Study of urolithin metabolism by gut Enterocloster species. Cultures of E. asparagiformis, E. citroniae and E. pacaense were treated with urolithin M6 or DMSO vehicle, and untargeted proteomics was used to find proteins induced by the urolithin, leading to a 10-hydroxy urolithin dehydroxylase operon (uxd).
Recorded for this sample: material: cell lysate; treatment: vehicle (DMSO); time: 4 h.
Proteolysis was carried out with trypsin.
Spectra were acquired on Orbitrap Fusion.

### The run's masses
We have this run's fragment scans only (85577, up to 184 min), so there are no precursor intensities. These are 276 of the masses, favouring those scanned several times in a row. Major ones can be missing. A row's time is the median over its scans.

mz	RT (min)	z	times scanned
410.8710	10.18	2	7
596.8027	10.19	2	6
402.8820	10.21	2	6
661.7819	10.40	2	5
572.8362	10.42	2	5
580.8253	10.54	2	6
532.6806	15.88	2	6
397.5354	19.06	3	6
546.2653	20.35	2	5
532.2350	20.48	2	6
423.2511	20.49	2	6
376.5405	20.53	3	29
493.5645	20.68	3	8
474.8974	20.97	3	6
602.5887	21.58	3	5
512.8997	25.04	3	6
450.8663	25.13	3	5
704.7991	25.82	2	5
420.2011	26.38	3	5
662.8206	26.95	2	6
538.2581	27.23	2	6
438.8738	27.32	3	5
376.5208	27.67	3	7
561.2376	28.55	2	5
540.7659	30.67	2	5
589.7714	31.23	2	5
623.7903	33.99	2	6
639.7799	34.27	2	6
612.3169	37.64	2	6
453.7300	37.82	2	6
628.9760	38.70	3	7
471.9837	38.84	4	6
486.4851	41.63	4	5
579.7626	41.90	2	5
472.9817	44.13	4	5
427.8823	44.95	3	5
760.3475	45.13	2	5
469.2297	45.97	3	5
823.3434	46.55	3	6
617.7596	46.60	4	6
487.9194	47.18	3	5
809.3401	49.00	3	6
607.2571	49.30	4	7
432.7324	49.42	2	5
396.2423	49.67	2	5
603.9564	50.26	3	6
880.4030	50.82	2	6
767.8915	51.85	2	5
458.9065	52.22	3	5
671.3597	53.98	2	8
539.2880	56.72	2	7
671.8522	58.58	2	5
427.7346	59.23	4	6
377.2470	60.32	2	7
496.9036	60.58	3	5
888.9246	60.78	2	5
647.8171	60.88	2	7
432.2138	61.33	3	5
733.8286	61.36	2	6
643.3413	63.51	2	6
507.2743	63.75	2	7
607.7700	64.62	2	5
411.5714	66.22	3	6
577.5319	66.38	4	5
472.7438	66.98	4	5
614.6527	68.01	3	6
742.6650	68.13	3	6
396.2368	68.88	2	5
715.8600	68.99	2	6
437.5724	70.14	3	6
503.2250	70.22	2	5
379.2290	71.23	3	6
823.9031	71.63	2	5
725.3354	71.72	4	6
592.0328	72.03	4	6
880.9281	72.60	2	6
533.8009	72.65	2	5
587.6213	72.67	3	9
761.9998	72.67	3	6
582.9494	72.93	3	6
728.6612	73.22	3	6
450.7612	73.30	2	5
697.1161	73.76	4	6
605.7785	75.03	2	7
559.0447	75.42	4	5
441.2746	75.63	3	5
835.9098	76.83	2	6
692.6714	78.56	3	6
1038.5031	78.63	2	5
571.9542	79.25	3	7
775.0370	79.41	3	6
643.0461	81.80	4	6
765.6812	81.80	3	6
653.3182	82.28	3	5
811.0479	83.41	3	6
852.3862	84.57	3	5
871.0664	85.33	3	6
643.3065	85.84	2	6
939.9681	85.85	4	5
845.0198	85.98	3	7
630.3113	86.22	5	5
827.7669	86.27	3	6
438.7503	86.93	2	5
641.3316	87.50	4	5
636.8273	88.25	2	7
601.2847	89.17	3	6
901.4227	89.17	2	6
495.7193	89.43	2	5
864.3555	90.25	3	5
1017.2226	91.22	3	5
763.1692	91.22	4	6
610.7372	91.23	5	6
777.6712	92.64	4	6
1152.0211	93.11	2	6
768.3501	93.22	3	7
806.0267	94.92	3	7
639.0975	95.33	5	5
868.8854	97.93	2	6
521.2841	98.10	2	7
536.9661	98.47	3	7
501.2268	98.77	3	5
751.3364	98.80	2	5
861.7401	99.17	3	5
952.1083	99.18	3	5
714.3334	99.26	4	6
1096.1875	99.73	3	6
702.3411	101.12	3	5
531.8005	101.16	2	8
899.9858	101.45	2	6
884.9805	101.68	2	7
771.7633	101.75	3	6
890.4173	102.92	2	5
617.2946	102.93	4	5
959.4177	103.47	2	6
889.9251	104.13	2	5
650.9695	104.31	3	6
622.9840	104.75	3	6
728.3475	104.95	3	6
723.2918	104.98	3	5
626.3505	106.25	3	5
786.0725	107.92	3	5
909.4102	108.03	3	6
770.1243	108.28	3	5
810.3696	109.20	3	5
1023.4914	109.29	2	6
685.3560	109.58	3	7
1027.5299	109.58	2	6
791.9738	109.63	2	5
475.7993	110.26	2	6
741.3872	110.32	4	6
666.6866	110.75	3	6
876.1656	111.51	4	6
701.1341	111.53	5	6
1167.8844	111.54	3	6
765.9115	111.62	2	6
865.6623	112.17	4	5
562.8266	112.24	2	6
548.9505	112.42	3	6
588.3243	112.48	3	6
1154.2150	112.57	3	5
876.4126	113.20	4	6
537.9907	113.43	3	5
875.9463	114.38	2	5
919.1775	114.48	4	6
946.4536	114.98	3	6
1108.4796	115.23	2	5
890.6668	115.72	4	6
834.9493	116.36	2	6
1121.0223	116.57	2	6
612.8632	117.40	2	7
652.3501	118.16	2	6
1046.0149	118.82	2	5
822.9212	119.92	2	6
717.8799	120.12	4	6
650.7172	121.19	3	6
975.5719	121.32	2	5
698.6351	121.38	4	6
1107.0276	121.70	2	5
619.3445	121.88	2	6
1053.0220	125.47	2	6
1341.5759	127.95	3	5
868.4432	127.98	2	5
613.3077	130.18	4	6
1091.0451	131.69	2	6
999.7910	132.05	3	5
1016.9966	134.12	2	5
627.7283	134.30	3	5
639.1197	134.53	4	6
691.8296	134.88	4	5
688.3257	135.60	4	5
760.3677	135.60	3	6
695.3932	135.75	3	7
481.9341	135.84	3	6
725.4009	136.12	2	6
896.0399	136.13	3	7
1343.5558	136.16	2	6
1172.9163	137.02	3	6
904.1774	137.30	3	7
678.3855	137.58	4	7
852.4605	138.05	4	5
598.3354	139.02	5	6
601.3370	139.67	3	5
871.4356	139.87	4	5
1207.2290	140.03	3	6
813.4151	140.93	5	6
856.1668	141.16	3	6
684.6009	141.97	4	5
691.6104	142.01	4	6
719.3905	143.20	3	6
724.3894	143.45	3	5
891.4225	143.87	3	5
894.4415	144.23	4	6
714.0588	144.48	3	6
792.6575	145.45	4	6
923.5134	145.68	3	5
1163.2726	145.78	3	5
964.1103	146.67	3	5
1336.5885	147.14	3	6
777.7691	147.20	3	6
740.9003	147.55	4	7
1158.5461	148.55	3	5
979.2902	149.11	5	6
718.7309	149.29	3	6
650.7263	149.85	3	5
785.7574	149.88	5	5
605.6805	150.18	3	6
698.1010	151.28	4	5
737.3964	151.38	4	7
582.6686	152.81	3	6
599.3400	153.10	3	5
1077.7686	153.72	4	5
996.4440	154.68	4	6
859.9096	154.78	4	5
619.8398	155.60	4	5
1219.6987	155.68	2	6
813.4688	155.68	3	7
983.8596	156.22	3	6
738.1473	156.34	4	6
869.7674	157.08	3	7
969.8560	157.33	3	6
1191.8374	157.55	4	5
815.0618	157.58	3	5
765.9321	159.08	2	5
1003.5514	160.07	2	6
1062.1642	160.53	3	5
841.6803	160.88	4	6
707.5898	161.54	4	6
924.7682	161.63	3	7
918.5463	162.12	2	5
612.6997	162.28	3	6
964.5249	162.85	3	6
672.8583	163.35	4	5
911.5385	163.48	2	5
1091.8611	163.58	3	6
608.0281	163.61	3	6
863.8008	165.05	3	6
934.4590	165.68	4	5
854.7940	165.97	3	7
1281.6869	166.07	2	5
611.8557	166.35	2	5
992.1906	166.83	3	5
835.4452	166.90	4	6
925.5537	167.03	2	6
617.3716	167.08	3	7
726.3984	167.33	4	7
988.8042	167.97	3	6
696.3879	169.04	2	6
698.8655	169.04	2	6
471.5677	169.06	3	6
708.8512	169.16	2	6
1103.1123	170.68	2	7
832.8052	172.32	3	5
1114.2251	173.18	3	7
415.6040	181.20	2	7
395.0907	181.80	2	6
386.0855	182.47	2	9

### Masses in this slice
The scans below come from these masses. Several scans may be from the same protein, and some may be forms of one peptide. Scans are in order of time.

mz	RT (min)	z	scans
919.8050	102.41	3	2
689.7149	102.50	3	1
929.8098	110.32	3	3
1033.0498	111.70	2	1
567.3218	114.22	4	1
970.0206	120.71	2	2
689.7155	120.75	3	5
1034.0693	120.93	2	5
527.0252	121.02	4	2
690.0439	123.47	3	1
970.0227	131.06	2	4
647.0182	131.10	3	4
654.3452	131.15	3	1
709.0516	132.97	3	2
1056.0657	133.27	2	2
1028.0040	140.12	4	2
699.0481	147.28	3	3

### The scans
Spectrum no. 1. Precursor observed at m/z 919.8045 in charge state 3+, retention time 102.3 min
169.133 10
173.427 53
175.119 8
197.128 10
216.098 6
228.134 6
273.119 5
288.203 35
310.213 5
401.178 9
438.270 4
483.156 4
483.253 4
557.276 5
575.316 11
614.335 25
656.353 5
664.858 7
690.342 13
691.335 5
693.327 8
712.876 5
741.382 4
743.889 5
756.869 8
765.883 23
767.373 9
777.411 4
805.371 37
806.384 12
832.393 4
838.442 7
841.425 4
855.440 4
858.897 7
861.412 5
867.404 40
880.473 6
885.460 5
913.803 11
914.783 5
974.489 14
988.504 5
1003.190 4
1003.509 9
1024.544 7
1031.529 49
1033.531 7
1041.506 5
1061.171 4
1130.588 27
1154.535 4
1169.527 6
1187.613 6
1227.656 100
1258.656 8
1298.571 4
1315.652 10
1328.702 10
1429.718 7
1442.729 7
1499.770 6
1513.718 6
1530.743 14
Peptide matches:
* AAYSS(+27.99)GKPALGVGAGNTPVIIDDTADIR (doubtful, 35%)
* AAYS(+27.99)SGKPALGVGAGNTPVIIDDTADIR (doubtful, 35%)
* (+27.99)-AAYSSGKPALGVGAGNTPVIIDDTADIR (doubtful, 10%)
The peaks do not settle the modification site.
Source protein: a variant or close relative of Aldehyde-alcohol dehydrogenase (adhE, A0ABV1D561, Enterocloster hominis), if the peptide is right
Ions assigned, assuming the first: 169.13 internal PV-CO; 175.12 y1; 197.13 internal PV; 216.10 internal NT; 228.13 internal VGA; 273.12 internal GNT; 288.20 y2; 310.21 internal PVI; 438.27 internal PALGV; 557.28 b12-NH3++; 575.32 y5; 614.34 y11++; 656.35 y12-NH3++; 664.86 y12++; 690.34 y6; 693.33 b7; 712.88 y13-H2O++; 741.38 y14-H2O++; 756.87 b17-H2O++; 765.88 b17++; 805.37 y7; 855.44 b19-NH3++; 861.41 b9; 913.80 precursor-H2O+++; 974.49 b10; 1024.54 y21-NH3++; 1031.53 b11; 1130.59 b12; 1187.61 b13; 1227.66 y11; 1258.66 b14; 1315.65 b15; 1328.70 y12; 1429.72 b16; 1442.73 y13; 1499.77 y14; 1513.72 b17-NH3; 1530.74 b17

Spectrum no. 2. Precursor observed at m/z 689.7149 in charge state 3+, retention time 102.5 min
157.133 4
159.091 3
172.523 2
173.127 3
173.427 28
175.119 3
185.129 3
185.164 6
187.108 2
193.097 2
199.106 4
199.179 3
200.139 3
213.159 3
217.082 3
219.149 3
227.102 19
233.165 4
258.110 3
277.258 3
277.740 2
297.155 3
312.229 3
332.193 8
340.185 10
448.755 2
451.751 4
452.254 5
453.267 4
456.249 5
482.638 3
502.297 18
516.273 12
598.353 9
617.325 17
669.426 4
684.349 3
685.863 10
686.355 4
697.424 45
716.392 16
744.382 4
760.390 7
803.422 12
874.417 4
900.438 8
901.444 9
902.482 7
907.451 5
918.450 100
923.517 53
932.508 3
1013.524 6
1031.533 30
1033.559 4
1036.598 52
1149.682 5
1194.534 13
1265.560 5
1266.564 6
Peptide matches:
* KIEQVVPEIIDSVDGLNAK (confident, 99%)
Source protein: Aldehyde-alcohol dehydrogenase (adhE, A0ABV1D561, Enterocloster hominis)
Ions assigned: 187.11 internal SV; 199.11 internal PE-CO; 200.14 y2-H2O; 227.10 internal PE; 258.11 internal EQ; 332.19 y3; 340.19 internal PEI; 453.27 internal PEII; 502.30 y5; 516.27 y10++; 598.35 b5; 617.33 y6; 669.43 a6; 685.86 y13++; 697.42 b6; 716.39 y7; 803.42 y8; 900.44 y9-H2O; 918.45 y9; 923.52 b8; 1013.52 y10-H2O; 1031.53 y10; 1036.60 b9; 1149.68 b10

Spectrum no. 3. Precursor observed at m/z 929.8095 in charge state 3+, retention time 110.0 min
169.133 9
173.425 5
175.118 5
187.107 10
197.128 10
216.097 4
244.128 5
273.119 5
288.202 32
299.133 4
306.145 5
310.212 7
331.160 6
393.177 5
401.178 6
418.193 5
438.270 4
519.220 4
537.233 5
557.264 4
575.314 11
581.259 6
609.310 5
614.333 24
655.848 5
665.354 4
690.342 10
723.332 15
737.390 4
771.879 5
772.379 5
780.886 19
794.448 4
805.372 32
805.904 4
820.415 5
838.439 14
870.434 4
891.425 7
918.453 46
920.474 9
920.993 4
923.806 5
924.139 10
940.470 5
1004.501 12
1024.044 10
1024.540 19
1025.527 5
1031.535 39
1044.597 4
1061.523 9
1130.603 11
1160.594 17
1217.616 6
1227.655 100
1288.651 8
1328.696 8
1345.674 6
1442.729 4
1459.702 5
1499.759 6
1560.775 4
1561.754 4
Peptide matches:
* AAYSSGK(+58.01)PALGVGAGNTPVIIDDTADIR (leaning, 75%)
Source protein: a variant or close relative of Aldehyde-alcohol dehydrogenase (adhE, A0ABV1D561, Enterocloster hominis), if the peptide is right
Ions assigned: 169.13 internal PV-CO; 175.12 y1; 197.13 internal PV; 216.10 internal NT; 244.13 internal GK(+58.01); 273.12 internal GNT; 288.20 y2; 306.15 b3; 310.21 internal PVI; 331.16 internal SGK(+58.01); 393.18 b4; 418.19 internal SSGK(+58.01); 438.27 internal PALGV; 519.22 b6-H2O; 537.23 b6; 575.31 y5; 609.31 b13++; 614.33 y11++; 655.85 y12-H2O++; 690.34 y6; 723.33 b7; 771.88 b17-H2O++; 772.38 b17-NH3++; 780.89 b17++; 805.37 y7; 805.90 y16-NH3++; 820.42 b18-H2O++; 870.43 b19-NH3++; 891.43 b9; 918.45 y8; 923.81 precursor-H2O+++; 924.14 precursor-NH3+++; 1004.50 b10; 1024.04 y21-H2O++; 1024.54 y21-NH3++; 1031.54 y9; 1061.52 b11; 1130.60 y10; 1160.59 b12; 1217.62 b13; 1227.66 y11; 1288.65 b14; 1328.70 y12; 1345.67 b15; 1459.70 b16; 1499.76 y14; 1560.78 b17

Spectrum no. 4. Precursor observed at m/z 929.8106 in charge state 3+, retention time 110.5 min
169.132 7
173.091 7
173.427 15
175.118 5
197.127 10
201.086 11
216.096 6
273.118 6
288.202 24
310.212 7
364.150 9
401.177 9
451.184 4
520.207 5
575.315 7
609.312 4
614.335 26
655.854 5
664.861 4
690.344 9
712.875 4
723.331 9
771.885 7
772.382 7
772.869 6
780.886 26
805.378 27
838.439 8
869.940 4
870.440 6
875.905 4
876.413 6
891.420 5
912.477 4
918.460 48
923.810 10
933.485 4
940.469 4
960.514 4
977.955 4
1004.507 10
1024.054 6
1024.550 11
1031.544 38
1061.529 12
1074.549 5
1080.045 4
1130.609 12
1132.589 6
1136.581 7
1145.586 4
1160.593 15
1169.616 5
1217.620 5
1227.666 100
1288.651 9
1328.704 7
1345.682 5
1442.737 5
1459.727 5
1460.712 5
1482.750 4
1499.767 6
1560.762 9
Peptide matches: unidentified

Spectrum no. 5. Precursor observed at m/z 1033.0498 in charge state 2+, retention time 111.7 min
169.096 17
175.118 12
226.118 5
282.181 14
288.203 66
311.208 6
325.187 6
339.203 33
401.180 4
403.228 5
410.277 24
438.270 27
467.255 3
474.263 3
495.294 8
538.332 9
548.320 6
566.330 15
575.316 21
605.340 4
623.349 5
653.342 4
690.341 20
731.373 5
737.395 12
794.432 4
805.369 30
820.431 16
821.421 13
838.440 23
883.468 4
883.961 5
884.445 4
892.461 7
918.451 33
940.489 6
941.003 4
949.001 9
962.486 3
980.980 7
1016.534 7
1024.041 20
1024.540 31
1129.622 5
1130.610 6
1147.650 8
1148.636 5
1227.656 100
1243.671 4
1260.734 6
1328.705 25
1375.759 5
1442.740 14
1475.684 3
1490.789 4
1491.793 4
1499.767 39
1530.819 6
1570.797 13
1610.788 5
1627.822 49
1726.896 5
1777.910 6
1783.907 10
Peptide matches:
* PALGVGAGNTPVIIDDTADIR (confident, 99%)
Source protein: a variant or close relative of Aldehyde-alcohol dehydrogenase (adhE, A0ABV1D561, Enterocloster hominis)
Ions assigned: 169.10 b2; 175.12 y1; 282.18 b3; 288.20 y2; 311.21 a4; 339.20 b4; 403.23 y3; 410.28 a5; 438.27 b5; 474.26 y4; 495.29 b6; 538.33 a7; 548.32 b7-H2O; 566.33 b7; 575.32 y5; 605.34 b8-H2O; 623.35 b8; 690.34 y6; 737.40 b9; 805.37 y7; 820.43 b10-H2O; 821.42 b10-NH3; 838.44 b10; 883.47 y18-H2O++; 883.96 y18-NH3++; 892.46 y18++; 918.45 y8; 940.49 y19-NH3++; 949.00 y19++; 1016.53 b12-H2O; 1024.04 precursor-H2O++; 1024.54 precursor-NH3++; 1129.62 b13-H2O; 1130.61 y10; 1147.65 b13; 1227.66 y11; 1260.73 b14; 1328.71 y12; 1375.76 b15; 1442.74 y13; 1490.79 b16; 1491.79 b16 iso1; 1499.77 y14; 1570.80 y15; 1610.79 y16-NH3; 1627.82 y16; 1726.90 y17; 1777.91 b19; 1783.91 y18

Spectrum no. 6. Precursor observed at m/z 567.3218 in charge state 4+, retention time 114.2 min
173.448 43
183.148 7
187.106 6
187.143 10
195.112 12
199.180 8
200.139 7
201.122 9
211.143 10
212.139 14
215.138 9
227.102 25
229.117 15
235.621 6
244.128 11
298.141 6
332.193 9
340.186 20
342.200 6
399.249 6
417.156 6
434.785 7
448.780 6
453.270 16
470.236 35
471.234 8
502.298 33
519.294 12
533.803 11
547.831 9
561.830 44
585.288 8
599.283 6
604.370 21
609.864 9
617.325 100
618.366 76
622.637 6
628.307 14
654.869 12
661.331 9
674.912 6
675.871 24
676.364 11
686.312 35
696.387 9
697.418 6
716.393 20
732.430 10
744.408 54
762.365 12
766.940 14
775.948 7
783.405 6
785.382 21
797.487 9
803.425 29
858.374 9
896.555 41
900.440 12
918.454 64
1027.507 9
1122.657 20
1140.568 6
Relative to scan 2, the neutral mass is about 199.14 Da heavier. Recurring here: scan 2's y3, y5, y6, y7, y8 and y9. Moved by the same mass: that scan's b5 to 797.49 (b7 here), b6 to 896.56 (b8 here), b8 to 1122.66 (b10 here).
Peptide matches:
* AKKIEQVVPEIIDSVDGLNAK (confident, 99%)
Source protein: Aldehyde-alcohol dehydrogenase (adhE, A0ABV1D561, Enterocloster hominis)
Ions assigned: 187.11 internal SV; 200.14 b2; 201.12 y2-NH3; 227.10 internal PE; 229.12 internal ID; 332.19 y3; 340.19 internal PEI; 342.20 internal IID; 399.25 b7++; 448.78 b8++; 453.27 internal PEII; 502.30 y5; 561.83 b10++; 609.86 b11-NH3++; 617.33 y6; 618.37 b11++; 674.91 b12++; 716.39 y7; 732.43 b13++; 766.94 b14-H2O++; 775.95 b14++; 797.49 b7; 803.43 y8; 896.56 b8; 900.44 y9-H2O; 918.45 y9; 1122.66 b10

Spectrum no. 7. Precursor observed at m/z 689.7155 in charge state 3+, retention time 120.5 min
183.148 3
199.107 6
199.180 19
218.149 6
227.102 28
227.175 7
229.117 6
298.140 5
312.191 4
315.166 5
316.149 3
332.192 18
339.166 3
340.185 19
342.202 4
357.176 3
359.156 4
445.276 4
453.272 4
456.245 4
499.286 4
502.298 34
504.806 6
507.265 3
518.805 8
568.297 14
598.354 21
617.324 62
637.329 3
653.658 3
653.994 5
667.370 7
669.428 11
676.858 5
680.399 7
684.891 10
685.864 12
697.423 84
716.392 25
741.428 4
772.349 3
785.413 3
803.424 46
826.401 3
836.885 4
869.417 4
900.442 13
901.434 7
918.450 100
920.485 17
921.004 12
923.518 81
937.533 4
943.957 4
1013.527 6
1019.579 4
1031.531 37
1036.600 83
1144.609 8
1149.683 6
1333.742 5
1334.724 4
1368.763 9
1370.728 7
The same precursor as scan 2, but 18 min later. Shared peaks include that scan's y3, y5, y6, y7, y8, y9, y10 and y13++.
Peptide matches:
* KIEQVVPEIIDSVDGLNAK (confident, 99%)
Source protein: Aldehyde-alcohol dehydrogenase (adhE, A0ABV1D561, Enterocloster hominis)
Ions assigned: 199.11 internal PE-CO; 199.18 internal II-CO; 218.15 y2; 227.10 internal PE; 227.18 internal II; 229.12 internal ID; 298.14 internal IDS-H2O; 315.17 y3-NH3; 316.15 internal IDS; 332.19 y3; 339.17 internal EQV-H2O; 340.19 internal PEI; 342.20 internal IID; 357.18 internal EQV; 359.16 internal SVDG; 445.28 y4; 453.27 internal PEII; 456.25 internal EQVV; 499.29 b4; 502.30 y5; 507.27 y10-H2O++; 518.81 b9++; 568.30 internal PEIID; 598.35 b5; 617.32 y6; 637.33 y12++; 667.37 b12-H2O++; 669.43 a6; 676.86 y13-H2O++; 680.40 b6-NH3; 685.86 y13++; 697.42 b6; 716.39 y7; 785.41 y8-H2O; 803.42 y8; 900.44 y9-H2O; 918.45 y9; 923.52 b8; 1013.53 y10-H2O; 1019.58 b9-NH3; 1031.53 y10; 1036.60 b9; 1144.61 y11; 1149.68 b10; 1333.74 b12-H2O; 1334.72 b12-NH3

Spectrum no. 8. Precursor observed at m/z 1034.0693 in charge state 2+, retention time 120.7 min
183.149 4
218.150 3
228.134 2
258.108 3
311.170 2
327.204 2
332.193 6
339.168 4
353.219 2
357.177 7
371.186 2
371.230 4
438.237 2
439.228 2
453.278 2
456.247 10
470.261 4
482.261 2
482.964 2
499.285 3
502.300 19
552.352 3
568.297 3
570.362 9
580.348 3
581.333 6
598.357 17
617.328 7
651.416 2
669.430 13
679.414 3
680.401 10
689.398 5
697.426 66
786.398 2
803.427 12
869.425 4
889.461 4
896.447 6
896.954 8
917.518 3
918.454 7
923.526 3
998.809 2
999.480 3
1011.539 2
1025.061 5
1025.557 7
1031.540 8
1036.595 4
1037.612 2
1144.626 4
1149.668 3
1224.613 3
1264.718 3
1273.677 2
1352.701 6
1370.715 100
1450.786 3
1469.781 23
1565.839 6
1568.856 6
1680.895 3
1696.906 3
The same neutral mass as scan 7, in a different charge state and at about the same time. Recurring here: scan 7's y2, y3, y5, y6, y8, y9, y10 and y11.
Peptide matches:
* KIEQVVPEIIDSVDGLNAK (confident, 99%)
Source protein: Aldehyde-alcohol dehydrogenase (adhE, A0ABV1D561, Enterocloster hominis)
Ions assigned: 218.15 y2; 228.13 internal QV; 258.11 internal EQ; 327.20 internal QVV; 332.19 y3; 339.17 internal EQV-H2O; 353.22 b3-H2O; 357.18 internal EQV; 371.23 b3; 456.25 internal EQVV; 470.26 internal IEQV; 482.26 b4-NH3; 499.29 b4; 502.30 y5; 568.30 internal PEIID; 570.36 a5; 580.35 b5-H2O; 581.33 b5-NH3; 598.36 b5; 617.33 y6; 669.43 a6; 679.41 b6-H2O; 680.40 b6-NH3; 697.43 b6; 786.40 y8-NH3; 803.43 y8; 918.45 y9; 923.53 b8; 1025.06 precursor-H2O++; 1025.56 precursor-NH3++; 1031.54 y10; 1036.60 b9; 1144.63 y11; 1264.72 b11; 1273.68 y12; 1352.70 y13-H2O; 1370.72 y13; 1469.78 y14; 1565.84 b14; 1568.86 y15; 1696.91 y16

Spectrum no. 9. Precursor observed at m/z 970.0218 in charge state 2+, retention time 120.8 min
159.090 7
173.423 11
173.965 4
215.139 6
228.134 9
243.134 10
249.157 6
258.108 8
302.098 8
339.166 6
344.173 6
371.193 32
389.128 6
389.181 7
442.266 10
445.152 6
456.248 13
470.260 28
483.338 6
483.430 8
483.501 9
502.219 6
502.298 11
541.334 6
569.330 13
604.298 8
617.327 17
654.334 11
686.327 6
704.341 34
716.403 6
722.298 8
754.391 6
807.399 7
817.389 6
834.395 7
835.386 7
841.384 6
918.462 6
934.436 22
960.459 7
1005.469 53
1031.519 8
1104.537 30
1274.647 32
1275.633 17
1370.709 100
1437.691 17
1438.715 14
Relative to scan 2, the neutral mass is about 128.09 Da lighter. Recurring here: scan 2's y5, y6, y7 and y9. Shifted by that mass: scan 2's b5 to 470.26 (b4 here), b6 to 569.33 (b5 here).
Peptide matches:
* IEQVVPEIIDSVDGLNAK (confident, 99%)
Source protein: Aldehyde-alcohol dehydrogenase (adhE, A0ABV1D561, Enterocloster hominis)
Ions assigned: 215.14 a2; 243.13 b2; 371.19 b3; 442.27 a4; 456.25 internal EQVV; 470.26 b4; 502.30 y5; 541.33 a5; 569.33 b5; 617.33 y6; 716.40 y7; 918.46 y9; 1370.71 y13

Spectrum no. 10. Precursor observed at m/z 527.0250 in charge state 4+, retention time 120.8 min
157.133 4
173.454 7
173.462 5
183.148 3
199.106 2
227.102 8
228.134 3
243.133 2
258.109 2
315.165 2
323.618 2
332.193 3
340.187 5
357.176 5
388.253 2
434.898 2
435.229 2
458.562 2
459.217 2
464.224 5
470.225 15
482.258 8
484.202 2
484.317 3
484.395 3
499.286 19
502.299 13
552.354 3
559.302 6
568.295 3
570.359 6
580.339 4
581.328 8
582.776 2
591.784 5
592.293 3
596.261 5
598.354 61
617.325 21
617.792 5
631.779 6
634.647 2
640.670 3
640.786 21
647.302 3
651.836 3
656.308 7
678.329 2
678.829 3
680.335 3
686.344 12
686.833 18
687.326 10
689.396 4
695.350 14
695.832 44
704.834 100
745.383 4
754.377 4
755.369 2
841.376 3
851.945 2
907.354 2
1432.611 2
Against scan 7, the neutral mass is about 37.95 Da heavier. Shared peaks include that scan's b4, b5, y3, y5 and y6. Moved by the same mass, divided by the ion's charge: scan 7's y12++ to 656.31, y13++ to 704.83.
Peptide matches:
* KIEQVVPEIIDSVDGLNAK with a calcium ion in place of two protons (+37.947 Da); the site is not settled (fairly confident, 90%)
Source protein: Aldehyde-alcohol dehydrogenase (adhE, A0ABV1D561, Enterocloster hominis)
Ions assigned: 199.11 internal PE-CO; 227.10 internal PE; 228.13 internal QV; 243.13 internal IE; 258.11 internal EQ; 315.17 y3-NH3; 332.19 y3; 340.19 internal PEI; 357.18 internal EQV; 482.26 b4-NH3; 499.29 b4; 502.30 y5; 570.36 a5; 580.34 b5-H2O; 581.33 b5-NH3; 582.78 y11-H2O++; 591.78 y11++; 598.35 b5; 617.33 y6; 647.30 y12-H2O++; 651.84 b11++; 656.31 y12++; 686.34 b12-H2O++; 686.83 b12-NH3++; 695.35 b12++; 695.83 y13-H2O++; 704.83 y13++; 754.38 y14++

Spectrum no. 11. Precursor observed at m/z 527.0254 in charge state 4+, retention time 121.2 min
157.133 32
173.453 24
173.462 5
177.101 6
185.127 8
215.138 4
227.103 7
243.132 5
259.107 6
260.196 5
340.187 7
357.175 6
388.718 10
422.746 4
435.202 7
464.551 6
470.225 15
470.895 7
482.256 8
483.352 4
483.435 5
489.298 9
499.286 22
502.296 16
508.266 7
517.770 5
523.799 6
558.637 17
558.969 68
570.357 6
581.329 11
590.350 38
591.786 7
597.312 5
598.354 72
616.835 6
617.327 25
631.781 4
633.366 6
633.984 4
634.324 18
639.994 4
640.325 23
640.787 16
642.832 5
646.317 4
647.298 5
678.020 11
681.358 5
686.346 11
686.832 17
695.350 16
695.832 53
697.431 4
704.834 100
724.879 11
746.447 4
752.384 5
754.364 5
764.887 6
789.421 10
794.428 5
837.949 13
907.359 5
Peptide matches:
* KIEQVVPEIIDSVDGLNAK and a calcium ion in place of two protons (+37.947 Da), position not fixed by the fragments (tentative, 40%)
Source protein: Aldehyde-alcohol dehydrogenase (adhE, A0ABV1D561, Enterocloster hominis), if the peptide is right
Ions assigned: 215.14 internal IE-CO; 227.10 internal PE; 243.13 internal IE; 340.19 internal PEI; 357.18 internal EQV; 482.26 b4-NH3; 499.29 b4; 502.30 y5; 570.36 a5; 581.33 b5-NH3; 591.79 y11++; 598.35 b5; 617.33 y6; 642.83 b11-H2O++; 647.30 y12-H2O++; 686.35 b12-H2O++; 686.83 b12-NH3++; 695.35 b12++; 695.83 y13-H2O++; 704.83 y13++; 754.36 y14++

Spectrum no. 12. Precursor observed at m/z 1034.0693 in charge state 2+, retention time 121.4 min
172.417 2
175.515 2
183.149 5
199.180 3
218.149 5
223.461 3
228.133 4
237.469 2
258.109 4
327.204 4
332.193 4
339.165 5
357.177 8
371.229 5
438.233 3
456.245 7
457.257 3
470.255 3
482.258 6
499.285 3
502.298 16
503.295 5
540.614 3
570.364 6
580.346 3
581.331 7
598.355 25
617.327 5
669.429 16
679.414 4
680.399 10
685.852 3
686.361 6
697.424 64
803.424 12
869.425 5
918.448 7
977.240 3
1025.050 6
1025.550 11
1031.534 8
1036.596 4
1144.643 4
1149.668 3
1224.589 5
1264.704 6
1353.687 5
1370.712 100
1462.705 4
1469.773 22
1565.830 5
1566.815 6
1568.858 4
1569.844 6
Same precursor as scan 8. The peaks in common include that scan's y5, y6, y8, y9, y10, y13, y14 and y15.
Peptide matches:
* KIEQVVPEIIDSVDGLNAK (confident, 99%)
Source protein: Aldehyde-alcohol dehydrogenase (adhE, A0ABV1D561, Enterocloster hominis)
Ions assigned: 218.15 y2; 228.13 internal QV; 258.11 internal EQ; 327.20 internal QVV; 332.19 y3; 339.17 internal EQV-H2O; 357.18 internal EQV; 371.23 b3; 456.25 internal EQVV; 482.26 b4-NH3; 499.29 b4; 502.30 y5; 580.35 b5-H2O; 581.33 b5-NH3; 598.36 b5; 617.33 y6; 669.43 a6; 679.41 b6-H2O; 680.40 b6-NH3; 685.85 y13++; 697.42 b6; 803.42 y8; 918.45 y9; 1025.05 precursor-H2O++; 1025.55 precursor-NH3++; 1031.53 y10; 1036.60 b9; 1149.67 b10; 1264.70 b11; 1353.69 y13-NH3; 1370.71 y13; 1469.77 y14; 1565.83 b14; 1568.86 y15

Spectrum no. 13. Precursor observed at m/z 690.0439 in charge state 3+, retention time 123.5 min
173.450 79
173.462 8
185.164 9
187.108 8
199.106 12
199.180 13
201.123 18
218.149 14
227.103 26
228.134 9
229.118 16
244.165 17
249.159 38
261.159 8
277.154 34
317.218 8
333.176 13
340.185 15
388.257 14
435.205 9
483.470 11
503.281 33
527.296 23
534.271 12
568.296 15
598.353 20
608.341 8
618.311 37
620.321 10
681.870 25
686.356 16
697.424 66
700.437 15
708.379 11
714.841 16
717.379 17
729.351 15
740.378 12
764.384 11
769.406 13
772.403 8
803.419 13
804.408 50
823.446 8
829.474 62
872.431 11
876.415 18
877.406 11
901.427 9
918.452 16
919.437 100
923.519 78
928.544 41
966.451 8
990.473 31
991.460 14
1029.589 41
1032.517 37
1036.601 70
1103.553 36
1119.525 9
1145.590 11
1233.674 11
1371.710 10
Against scan 7, this peptide measures about 0.99 Da heavier. The peaks in common include scan 7's b5, b6, b8, b9 and y2. Shifted by that mass: that scan's y3 to 333.18, y5 to 503.28, y6 to 618.31, y7 to 717.38, y8 to 804.41.
Peptide matches:
* KIEQVVPEIIDSVDGLN(+0.98)AK (confident, 99%)
Source protein: Aldehyde-alcohol dehydrogenase (adhE, A0ABV1D561, Enterocloster hominis)
Ions assigned: 187.11 internal SV; 199.11 internal PE-CO; 201.12 y2-NH3; 218.15 y2; 227.10 internal PE; 228.13 internal QV; 229.12 internal ID; 333.18 y3; 340.19 internal PEI; 503.28 y5; 568.30 internal PEIID; 598.35 b5; 618.31 y6; 686.36 y13++; 697.42 b6; 717.38 y7; 803.42 b15-NH3++; 804.41 y8; 901.43 y9-H2O; 919.44 y9; 923.52 b8; 1032.52 y10; 1036.60 b9; 1145.59 y11; 1371.71 y13

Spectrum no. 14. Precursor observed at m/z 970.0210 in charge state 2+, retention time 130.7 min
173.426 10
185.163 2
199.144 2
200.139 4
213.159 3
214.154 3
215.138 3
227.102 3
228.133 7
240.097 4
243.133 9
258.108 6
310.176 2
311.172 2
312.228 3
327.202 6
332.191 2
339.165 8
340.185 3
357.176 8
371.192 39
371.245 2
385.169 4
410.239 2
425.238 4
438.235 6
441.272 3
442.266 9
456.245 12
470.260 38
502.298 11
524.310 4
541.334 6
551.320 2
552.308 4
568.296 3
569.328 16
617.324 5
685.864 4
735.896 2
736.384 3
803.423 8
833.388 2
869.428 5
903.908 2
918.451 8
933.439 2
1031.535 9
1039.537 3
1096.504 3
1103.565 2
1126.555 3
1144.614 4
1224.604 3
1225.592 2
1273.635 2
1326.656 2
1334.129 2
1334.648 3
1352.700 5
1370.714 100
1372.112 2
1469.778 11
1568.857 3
The same precursor as scan 9, but 10 min later. Shared peaks include that scan's b2, b3, b4, b5, y5, y6, y9 and y13.
Peptide matches:
* IEQVVPEIIDSVDGLNAK (confident, 99%)
Source protein: Aldehyde-alcohol dehydrogenase (adhE, A0ABV1D561, Enterocloster hominis)
Ions assigned: 199.14 internal VV; 200.14 y2-H2O; 215.14 a2; 227.10 internal PE; 228.13 internal QV; 240.10 internal EQ-H2O; 243.13 b2; 258.11 internal EQ; 327.20 internal QVV; 332.19 y3; 339.17 internal EQV-H2O; 340.19 internal PEI; 357.18 internal EQV; 371.19 b3; 425.24 internal VVPE; 442.27 a4; 456.25 internal EQVV; 470.26 b4; 502.30 y5; 541.33 a5; 551.32 b5-H2O; 568.30 internal PEIID; 569.33 b5; 617.32 y6; 685.86 y13++; 803.42 y8; 918.45 y9; 1031.54 y10; 1144.61 y11; 1352.70 y13-H2O; 1370.71 y13; 1469.78 y14; 1568.86 y15

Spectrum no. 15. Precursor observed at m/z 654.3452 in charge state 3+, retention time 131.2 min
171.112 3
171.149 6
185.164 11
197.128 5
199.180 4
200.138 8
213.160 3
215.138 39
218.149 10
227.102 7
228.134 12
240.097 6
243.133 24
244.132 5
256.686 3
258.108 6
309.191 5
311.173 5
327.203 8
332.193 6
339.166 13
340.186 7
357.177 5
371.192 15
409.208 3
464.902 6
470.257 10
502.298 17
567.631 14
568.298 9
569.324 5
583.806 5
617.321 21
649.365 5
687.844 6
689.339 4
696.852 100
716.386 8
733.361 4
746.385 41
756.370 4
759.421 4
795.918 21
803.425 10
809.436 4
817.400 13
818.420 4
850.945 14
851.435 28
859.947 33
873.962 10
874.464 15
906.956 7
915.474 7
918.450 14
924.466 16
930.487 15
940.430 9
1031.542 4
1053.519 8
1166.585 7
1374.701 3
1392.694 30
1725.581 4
Compared with scan 9, the neutral mass is about 21.98 Da heavier. Shared peaks include scan 9's b2, b3, b4, b5, y5, y6, y7 and y9. Shifted by that mass: that scan's y13 to 1392.69.
Peptide matches:
* IEQVVPEIIDSVDGLNAK, carrying a sodium ion in place of a proton (+21.982 Da) at an undetermined site (fairly confident, 90%)
Source protein: Aldehyde-alcohol dehydrogenase (adhE, A0ABV1D561, Enterocloster hominis)
Ions assigned: 171.11 internal GL; 197.13 internal VP; 200.14 y2-H2O; 215.14 a2; 218.15 y2; 228.13 internal QV; 240.10 internal EQ-H2O; 243.13 b2; 258.11 internal EQ; 327.20 internal QVV; 332.19 y3; 339.17 internal EQV-H2O; 357.18 internal EQV; 371.19 b3; 470.26 b4; 502.30 y5; 569.32 b5; 617.32 y6; 687.84 y13-H2O++; 696.85 y13++; 716.39 y7; 746.39 y14++; 795.92 y15++; 803.43 y8; 817.40 b7; 850.95 y16-H2O++; 851.44 y16-NH3++; 859.95 y16++; 915.47 y17-H2O++; 918.45 y9; 924.47 y17++; 930.49 b8; 1031.54 y10; 1374.70 y13-H2O; 1392.69 y13

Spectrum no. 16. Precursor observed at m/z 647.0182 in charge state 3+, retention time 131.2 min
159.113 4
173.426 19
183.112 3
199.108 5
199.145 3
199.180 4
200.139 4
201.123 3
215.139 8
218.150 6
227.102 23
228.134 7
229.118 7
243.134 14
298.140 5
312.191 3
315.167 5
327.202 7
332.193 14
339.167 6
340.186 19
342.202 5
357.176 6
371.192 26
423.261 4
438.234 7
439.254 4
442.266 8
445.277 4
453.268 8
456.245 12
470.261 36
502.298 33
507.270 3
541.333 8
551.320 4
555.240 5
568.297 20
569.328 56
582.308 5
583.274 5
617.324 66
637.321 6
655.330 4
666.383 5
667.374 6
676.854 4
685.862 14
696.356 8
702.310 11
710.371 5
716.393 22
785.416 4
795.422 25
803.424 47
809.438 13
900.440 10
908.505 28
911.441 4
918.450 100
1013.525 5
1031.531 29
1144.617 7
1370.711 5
Same neutral mass as scan 9, in a different charge state, but 10 min later. The peaks in common include that scan's b3, b4, b5, y5, y6, y7, y9 and y13.
Peptide matches:
* IEQVVPEIIDSVDGLNAK (confident, 99%)
Source protein: Aldehyde-alcohol dehydrogenase (adhE, A0ABV1D561, Enterocloster hominis)
Ions assigned: 199.11 internal PE-CO; 199.15 internal VV; 200.14 y2-H2O; 201.12 y2-NH3; 215.14 a2; 218.15 y2; 227.10 internal PE; 228.13 internal QV; 229.12 internal ID; 243.13 b2; 315.17 y3-NH3; 327.20 internal QVV; 332.19 y3; 339.17 internal EQV-H2O; 340.19 internal PEI; 342.20 internal IID; 357.18 internal EQV; 371.19 b3; 439.25 internal VPEI; 442.27 a4; 445.28 y4; 453.27 internal PEII; 456.25 internal EQVV; 470.26 b4; 502.30 y5; 507.27 y10-H2O++; 541.33 a5; 551.32 b5-H2O; 568.30 internal PEIID; 569.33 b5; 617.32 y6; 655.33 internal PEIIDS; 666.38 b6; 676.85 y13-H2O++; 685.86 y13++; 716.39 y7; 785.42 y8-H2O; 795.42 b7; 803.42 y8; 900.44 y9-H2O; 908.51 b8; 918.45 y9; 1013.53 y10-H2O; 1031.53 y10; 1144.62 y11; 1370.71 y13

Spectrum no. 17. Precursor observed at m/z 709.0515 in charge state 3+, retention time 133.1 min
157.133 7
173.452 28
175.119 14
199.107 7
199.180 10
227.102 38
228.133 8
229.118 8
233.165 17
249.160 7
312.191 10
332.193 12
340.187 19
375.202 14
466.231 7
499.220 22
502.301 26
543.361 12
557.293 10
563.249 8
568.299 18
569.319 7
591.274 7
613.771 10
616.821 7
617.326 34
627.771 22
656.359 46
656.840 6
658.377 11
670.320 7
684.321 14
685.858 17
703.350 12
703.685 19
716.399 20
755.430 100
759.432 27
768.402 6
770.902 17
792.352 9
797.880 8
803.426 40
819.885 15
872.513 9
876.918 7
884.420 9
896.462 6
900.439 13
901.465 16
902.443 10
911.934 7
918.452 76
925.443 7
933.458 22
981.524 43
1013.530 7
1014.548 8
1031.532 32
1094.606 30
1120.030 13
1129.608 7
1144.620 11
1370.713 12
Compared with scan 7, the neutral mass is about 58.01 Da heavier. Shared peaks include scan 7's y5, y6, y7, y8, y9, y10, y11 and y13++. Moved by the same mass: scan 7's b4 to 557.29, b5 to 656.36, b6 to 755.43, b8 to 981.52, b9 to 1094.61.
Peptide matches:
* K(+58.01)IEQVVPEIIDSVDGLNAK (leaning, 70%)
Source protein: Aldehyde-alcohol dehydrogenase (adhE, A0ABV1D561, Enterocloster hominis), if the peptide is right
Ions assigned: 199.11 internal PE-CO; 227.10 internal PE; 228.13 internal QV; 229.12 internal ID; 332.19 y3; 340.19 internal PEI; 502.30 y5; 557.29 b4; 568.30 internal PEIID; 617.33 y6; 656.36 b5; 685.86 y13++; 716.40 y7; 755.43 b6; 803.43 y8; 900.44 y9-H2O; 918.45 y9; 981.52 b8; 1013.53 y10-H2O; 1031.53 y10; 1094.61 b9; 1144.62 y11; 1370.71 y13

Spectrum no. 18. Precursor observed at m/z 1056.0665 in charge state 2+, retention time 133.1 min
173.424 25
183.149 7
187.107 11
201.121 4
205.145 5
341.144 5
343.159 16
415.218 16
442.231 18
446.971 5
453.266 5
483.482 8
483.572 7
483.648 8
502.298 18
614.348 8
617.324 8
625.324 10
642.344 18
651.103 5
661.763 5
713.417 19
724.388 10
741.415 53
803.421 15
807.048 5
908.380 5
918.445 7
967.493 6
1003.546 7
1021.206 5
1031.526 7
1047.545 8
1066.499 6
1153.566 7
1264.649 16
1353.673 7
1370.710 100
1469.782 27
Peptide matches:
* K(+58.01)IDQVVPEIIDSVDGLNAK (leaning, 75%)
Source protein: a variant or close relative of Aldehyde-alcohol dehydrogenase (adhE, A0ABV1D561, Enterocloster hominis), if the peptide is right
Ions assigned: 187.11 internal SV; 201.12 y2-NH3; 343.16 internal DQV; 415.22 b3; 442.23 internal DQVV; 453.27 internal PEII; 502.30 y5; 614.35 a5; 617.32 y6; 625.32 b5-NH3; 642.34 b5; 713.42 a6; 724.39 b6-NH3; 741.42 b6; 803.42 y8; 918.45 y9; 967.49 b8; 1031.53 y10; 1047.55 precursor-NH3++; 1353.67 y13-NH3; 1370.71 y13; 1469.78 y14

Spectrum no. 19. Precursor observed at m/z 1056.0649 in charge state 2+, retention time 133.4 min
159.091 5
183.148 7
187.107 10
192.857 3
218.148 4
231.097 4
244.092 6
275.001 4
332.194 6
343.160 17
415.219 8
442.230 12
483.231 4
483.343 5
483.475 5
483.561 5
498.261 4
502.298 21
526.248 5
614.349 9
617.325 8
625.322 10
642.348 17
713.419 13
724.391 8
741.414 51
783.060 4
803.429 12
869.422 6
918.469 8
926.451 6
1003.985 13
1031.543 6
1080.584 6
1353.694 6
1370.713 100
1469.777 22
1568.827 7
Peptide matches:
* K(+58.01)IDQVVPEIIDSVDGLNAK (leaning, 75%)
Source protein: a variant or close relative of Aldehyde-alcohol dehydrogenase (adhE, A0ABV1D561, Enterocloster hominis), if the peptide is right
Ions assigned: 187.11 internal SV; 218.15 y2; 244.09 internal DQ; 332.19 y3; 343.16 internal DQV; 415.22 b3; 442.23 internal DQVV; 502.30 y5; 526.25 b4-NH3; 614.35 a5; 617.33 y6; 625.32 b5-NH3; 642.35 b5; 713.42 a6; 724.39 b6-NH3; 741.41 b6; 803.43 y8; 918.47 y9; 1031.54 y10; 1080.58 b9; 1353.69 y13-NH3; 1370.71 y13; 1469.78 y14; 1568.83 y15

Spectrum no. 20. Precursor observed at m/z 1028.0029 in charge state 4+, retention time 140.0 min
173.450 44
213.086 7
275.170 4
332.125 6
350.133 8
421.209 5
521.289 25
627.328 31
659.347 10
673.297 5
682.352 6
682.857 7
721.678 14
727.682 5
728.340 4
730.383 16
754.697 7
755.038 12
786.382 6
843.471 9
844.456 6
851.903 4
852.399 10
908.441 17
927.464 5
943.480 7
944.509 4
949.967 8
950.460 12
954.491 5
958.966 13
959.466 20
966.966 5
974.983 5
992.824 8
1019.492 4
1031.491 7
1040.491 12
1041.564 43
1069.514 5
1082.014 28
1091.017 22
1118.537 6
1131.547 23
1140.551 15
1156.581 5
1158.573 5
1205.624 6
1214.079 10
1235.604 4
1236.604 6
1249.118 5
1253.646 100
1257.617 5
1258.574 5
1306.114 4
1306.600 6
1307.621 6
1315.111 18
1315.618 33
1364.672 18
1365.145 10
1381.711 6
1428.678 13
Peptide matches:
* N(+0.98)GYTHVITDRLNEMGLTYTVFSDVQPDPTLANAQAGAK (leaning, 80%)
Source protein: a variant or close relative of Aldehyde-alcohol dehydrogenase (adhE, A0ABV1D561, Enterocloster hominis), if the peptide is right
Ions assigned: 213.09 internal PD; 275.17 y3; 332.13 internal FSD-H2O; 350.13 internal FSD; 521.29 y11++; 627.33 y13++; 659.35 y7; 673.30 b6; 682.35 y14-H2O++; 682.86 y14-NH3++; 727.68 b19+++; 730.38 y8; 786.38 b7; 843.47 y9; 851.90 b15++; 908.44 b16++; 944.51 y10; 949.97 b17-H2O++; 950.46 b17-NH3++; 958.97 b17++; 959.47 b17++ iso1; 1031.49 b18-H2O++; 1040.49 b18++; 1041.56 y11; 1082.01 b19-H2O++; 1091.02 b19++; 1131.55 b20-H2O++; 1140.55 b20++; 1156.58 y12; 1158.57 b10; 1214.08 b21++; 1236.60 y13-NH3; 1253.65 y13; 1257.62 b22++; 1306.11 b23-H2O++; 1306.60 b23-NH3++; 1315.11 b23++; 1315.62 b23++ iso1; 1364.67 b24++; 1381.71 y14; 1428.68 b25++

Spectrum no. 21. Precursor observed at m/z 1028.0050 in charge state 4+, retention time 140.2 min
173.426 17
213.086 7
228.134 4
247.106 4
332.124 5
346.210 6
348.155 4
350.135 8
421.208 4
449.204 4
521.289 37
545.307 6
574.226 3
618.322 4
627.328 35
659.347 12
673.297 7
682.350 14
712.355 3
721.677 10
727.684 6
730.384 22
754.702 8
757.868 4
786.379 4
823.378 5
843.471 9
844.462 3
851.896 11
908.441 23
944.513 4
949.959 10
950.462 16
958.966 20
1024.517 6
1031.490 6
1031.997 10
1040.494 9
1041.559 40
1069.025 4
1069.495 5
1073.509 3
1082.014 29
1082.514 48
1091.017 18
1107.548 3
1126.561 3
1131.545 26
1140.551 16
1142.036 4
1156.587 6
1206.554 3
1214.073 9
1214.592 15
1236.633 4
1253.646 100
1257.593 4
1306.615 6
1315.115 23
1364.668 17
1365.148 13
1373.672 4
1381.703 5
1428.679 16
Peptide matches:
* N(+0.98)GYTHVITDRLNEMGLTYTVFSDVQPDPTLANAQAGAK (leaning, 75%)
Source protein: a variant or close relative of Aldehyde-alcohol dehydrogenase (adhE, A0ABV1D561, Enterocloster hominis), if the peptide is right
Ions assigned: 213.09 internal PD; 228.13 internal LN; 332.12 internal FSD-H2O; 346.21 y4; 350.14 internal FSD; 449.20 internal VFSD; 521.29 y11++; 545.31 y6; 574.23 b5; 618.32 y13-H2O++; 627.33 y13++; 659.35 y7; 673.30 b6; 682.35 y14-H2O++; 727.68 b19+++; 730.38 y8; 757.87 b13++; 786.38 b7; 823.38 b14++; 843.47 y9; 851.90 b15++; 908.44 b16++; 944.51 y10; 949.96 b17-H2O++; 950.46 b17-NH3++; 958.97 b17++; 1031.49 b18-H2O++; 1032.00 b18-NH3++; 1040.49 b18++; 1041.56 y11; 1082.01 b19-H2O++; 1082.51 b19-NH3++; 1091.02 b19++; 1131.55 b20-H2O++; 1140.55 b20++; 1156.59 y12; 1214.07 b21++; 1236.63 y13-NH3; 1253.65 y13; 1257.59 b22++; 1306.62 b23-NH3++; 1315.12 b23++; 1364.67 b24++; 1381.70 y14; 1428.68 b25++

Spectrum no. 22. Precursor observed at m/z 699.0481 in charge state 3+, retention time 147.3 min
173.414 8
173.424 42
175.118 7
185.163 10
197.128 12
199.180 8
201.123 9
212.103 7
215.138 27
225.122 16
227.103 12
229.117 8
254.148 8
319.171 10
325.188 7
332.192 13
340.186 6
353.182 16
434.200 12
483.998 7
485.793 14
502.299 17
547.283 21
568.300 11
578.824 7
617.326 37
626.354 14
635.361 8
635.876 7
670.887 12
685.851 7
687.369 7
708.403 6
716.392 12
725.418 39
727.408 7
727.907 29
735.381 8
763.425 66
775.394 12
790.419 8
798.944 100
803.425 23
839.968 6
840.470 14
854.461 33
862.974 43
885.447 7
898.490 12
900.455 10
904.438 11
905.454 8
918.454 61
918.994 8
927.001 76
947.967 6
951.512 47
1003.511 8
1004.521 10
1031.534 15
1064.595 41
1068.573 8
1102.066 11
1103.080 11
Peptide matches:
* (+27.99)-KIEQVVPEIIDSVDGLNAK (doubtful, 30%)
Source protein: Aldehyde-alcohol dehydrogenase (adhE, A0ABV1D561, Enterocloster hominis), if the peptide is right
Ions assigned: 201.12 y2-NH3; 332.19 y3; 340.19 internal PEI; 502.30 y5; 568.30 internal PEIID; 617.33 y6; 626.35 b5; 716.39 y7; 725.42 b6; 803.43 y8; 918.45 y9; 951.51 b8; 1031.53 y10; 1064.60 b9

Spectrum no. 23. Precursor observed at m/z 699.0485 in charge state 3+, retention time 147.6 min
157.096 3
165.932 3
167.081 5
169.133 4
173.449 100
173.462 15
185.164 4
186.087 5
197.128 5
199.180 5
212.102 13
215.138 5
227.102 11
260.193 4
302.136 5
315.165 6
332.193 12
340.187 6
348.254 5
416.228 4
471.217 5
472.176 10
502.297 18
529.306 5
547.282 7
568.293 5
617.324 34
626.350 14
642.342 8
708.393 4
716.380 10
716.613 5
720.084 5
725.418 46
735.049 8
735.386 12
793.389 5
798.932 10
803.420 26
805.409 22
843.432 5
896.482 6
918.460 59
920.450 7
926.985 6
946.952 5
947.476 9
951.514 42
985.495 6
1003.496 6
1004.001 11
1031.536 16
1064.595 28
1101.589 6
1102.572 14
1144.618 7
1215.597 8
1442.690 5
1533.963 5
Relative to scan 7, this peptide measures about 28.00 Da heavier. Recurring here: scan 7's y3, y5, y6, y8, y9, y10 and y11. Shifted by that mass: scan 7's b5 to 626.35, b6 to 725.42, b8 to 951.51, b9 to 1064.60.
Peptide matches:
* (+27.99)-KIEQVVPEIIDSVDGLNAK (leaning, 70%)
Source protein: Aldehyde-alcohol dehydrogenase (adhE, A0ABV1D561, Enterocloster hominis), if the peptide is right
Ions assigned: 157.10 b1; 169.13 internal VP-CO; 186.09 internal NA; 197.13 internal VP; 227.10 internal PE; 302.14 internal DSV; 315.17 y3-NH3; 332.19 y3; 340.19 internal PEI; 502.30 y5; 568.29 internal PEIID; 617.32 y6; 626.35 b5; 708.39 b6-NH3; 725.42 b6; 735.39 y14++; 803.42 y8; 918.46 y9; 951.51 b8; 1031.54 y10; 1064.60 b9; 1144.62 y11

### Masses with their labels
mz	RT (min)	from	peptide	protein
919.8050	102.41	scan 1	AAYSS(+27.99)GKPALGVGAGNTPVIIDDTADIR (only a guess)	a variant or close relative of adhE, if the peptide is right
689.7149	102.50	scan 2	KIEQVVPEIIDSVDGLNAK	adhE
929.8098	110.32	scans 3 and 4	AAYSSGK(+58.01)PALGVGAGNTPVIIDDTADIR (uncertain)	a variant or close relative of adhE, if the peptide is right
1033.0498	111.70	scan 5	PALGVGAGNTPVIIDDTADIR	a variant or close relative of adhE
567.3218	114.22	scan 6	AKKIEQVVPEIIDSVDGLNAK	adhE
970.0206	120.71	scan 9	IEQVVPEIIDSVDGLNAK	adhE
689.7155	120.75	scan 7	KIEQVVPEIIDSVDGLNAK	adhE
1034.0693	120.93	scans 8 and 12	KIEQVVPEIIDSVDGLNAK	adhE
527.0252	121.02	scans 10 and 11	KIEQVVPEIIDSVDGLNAK and a calcium ion in place of two protons (+37.947 Da), position not fixed by the fragments	adhE
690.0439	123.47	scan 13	KIEQVVPEIIDSVDGLN(+0.98)AK	adhE
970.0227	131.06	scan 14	IEQVVPEIIDSVDGLNAK	adhE
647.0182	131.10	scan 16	IEQVVPEIIDSVDGLNAK	adhE
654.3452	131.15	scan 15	IEQVVPEIIDSVDGLNAK, carrying a sodium ion in place of a proton (+21.982 Da) at an undetermined site	adhE
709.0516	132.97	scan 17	K(+58.01)IEQVVPEIIDSVDGLNAK (uncertain)	adhE, if the peptide is right
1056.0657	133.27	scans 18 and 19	K(+58.01)IDQVVPEIIDSVDGLNAK (uncertain)	a variant or close relative of adhE, if the peptide is right
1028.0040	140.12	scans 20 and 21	N(+0.98)GYTHVITDRLNEMGLTYTVFSDVQPDPTLANAQAGAK (uncertain)	a variant or close relative of adhE, if the peptide is right
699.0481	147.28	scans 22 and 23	(+27.99)-KIEQVVPEIIDSVDGLNAK (uncertain)	adhE, if the peptide is right

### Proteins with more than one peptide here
- Scans 2, 5, 6, 7, 8, 9, 10, 12, 13, 14, 15 and 16: 4 peptides of Aldehyde-alcohol dehydrogenase (adhE, A0ABV1D561, Enterocloster hominis) or of its close relatives. Scans 1, 3, 11, 17, 18, 19, 20, 21, 22 and 23 may belong here too.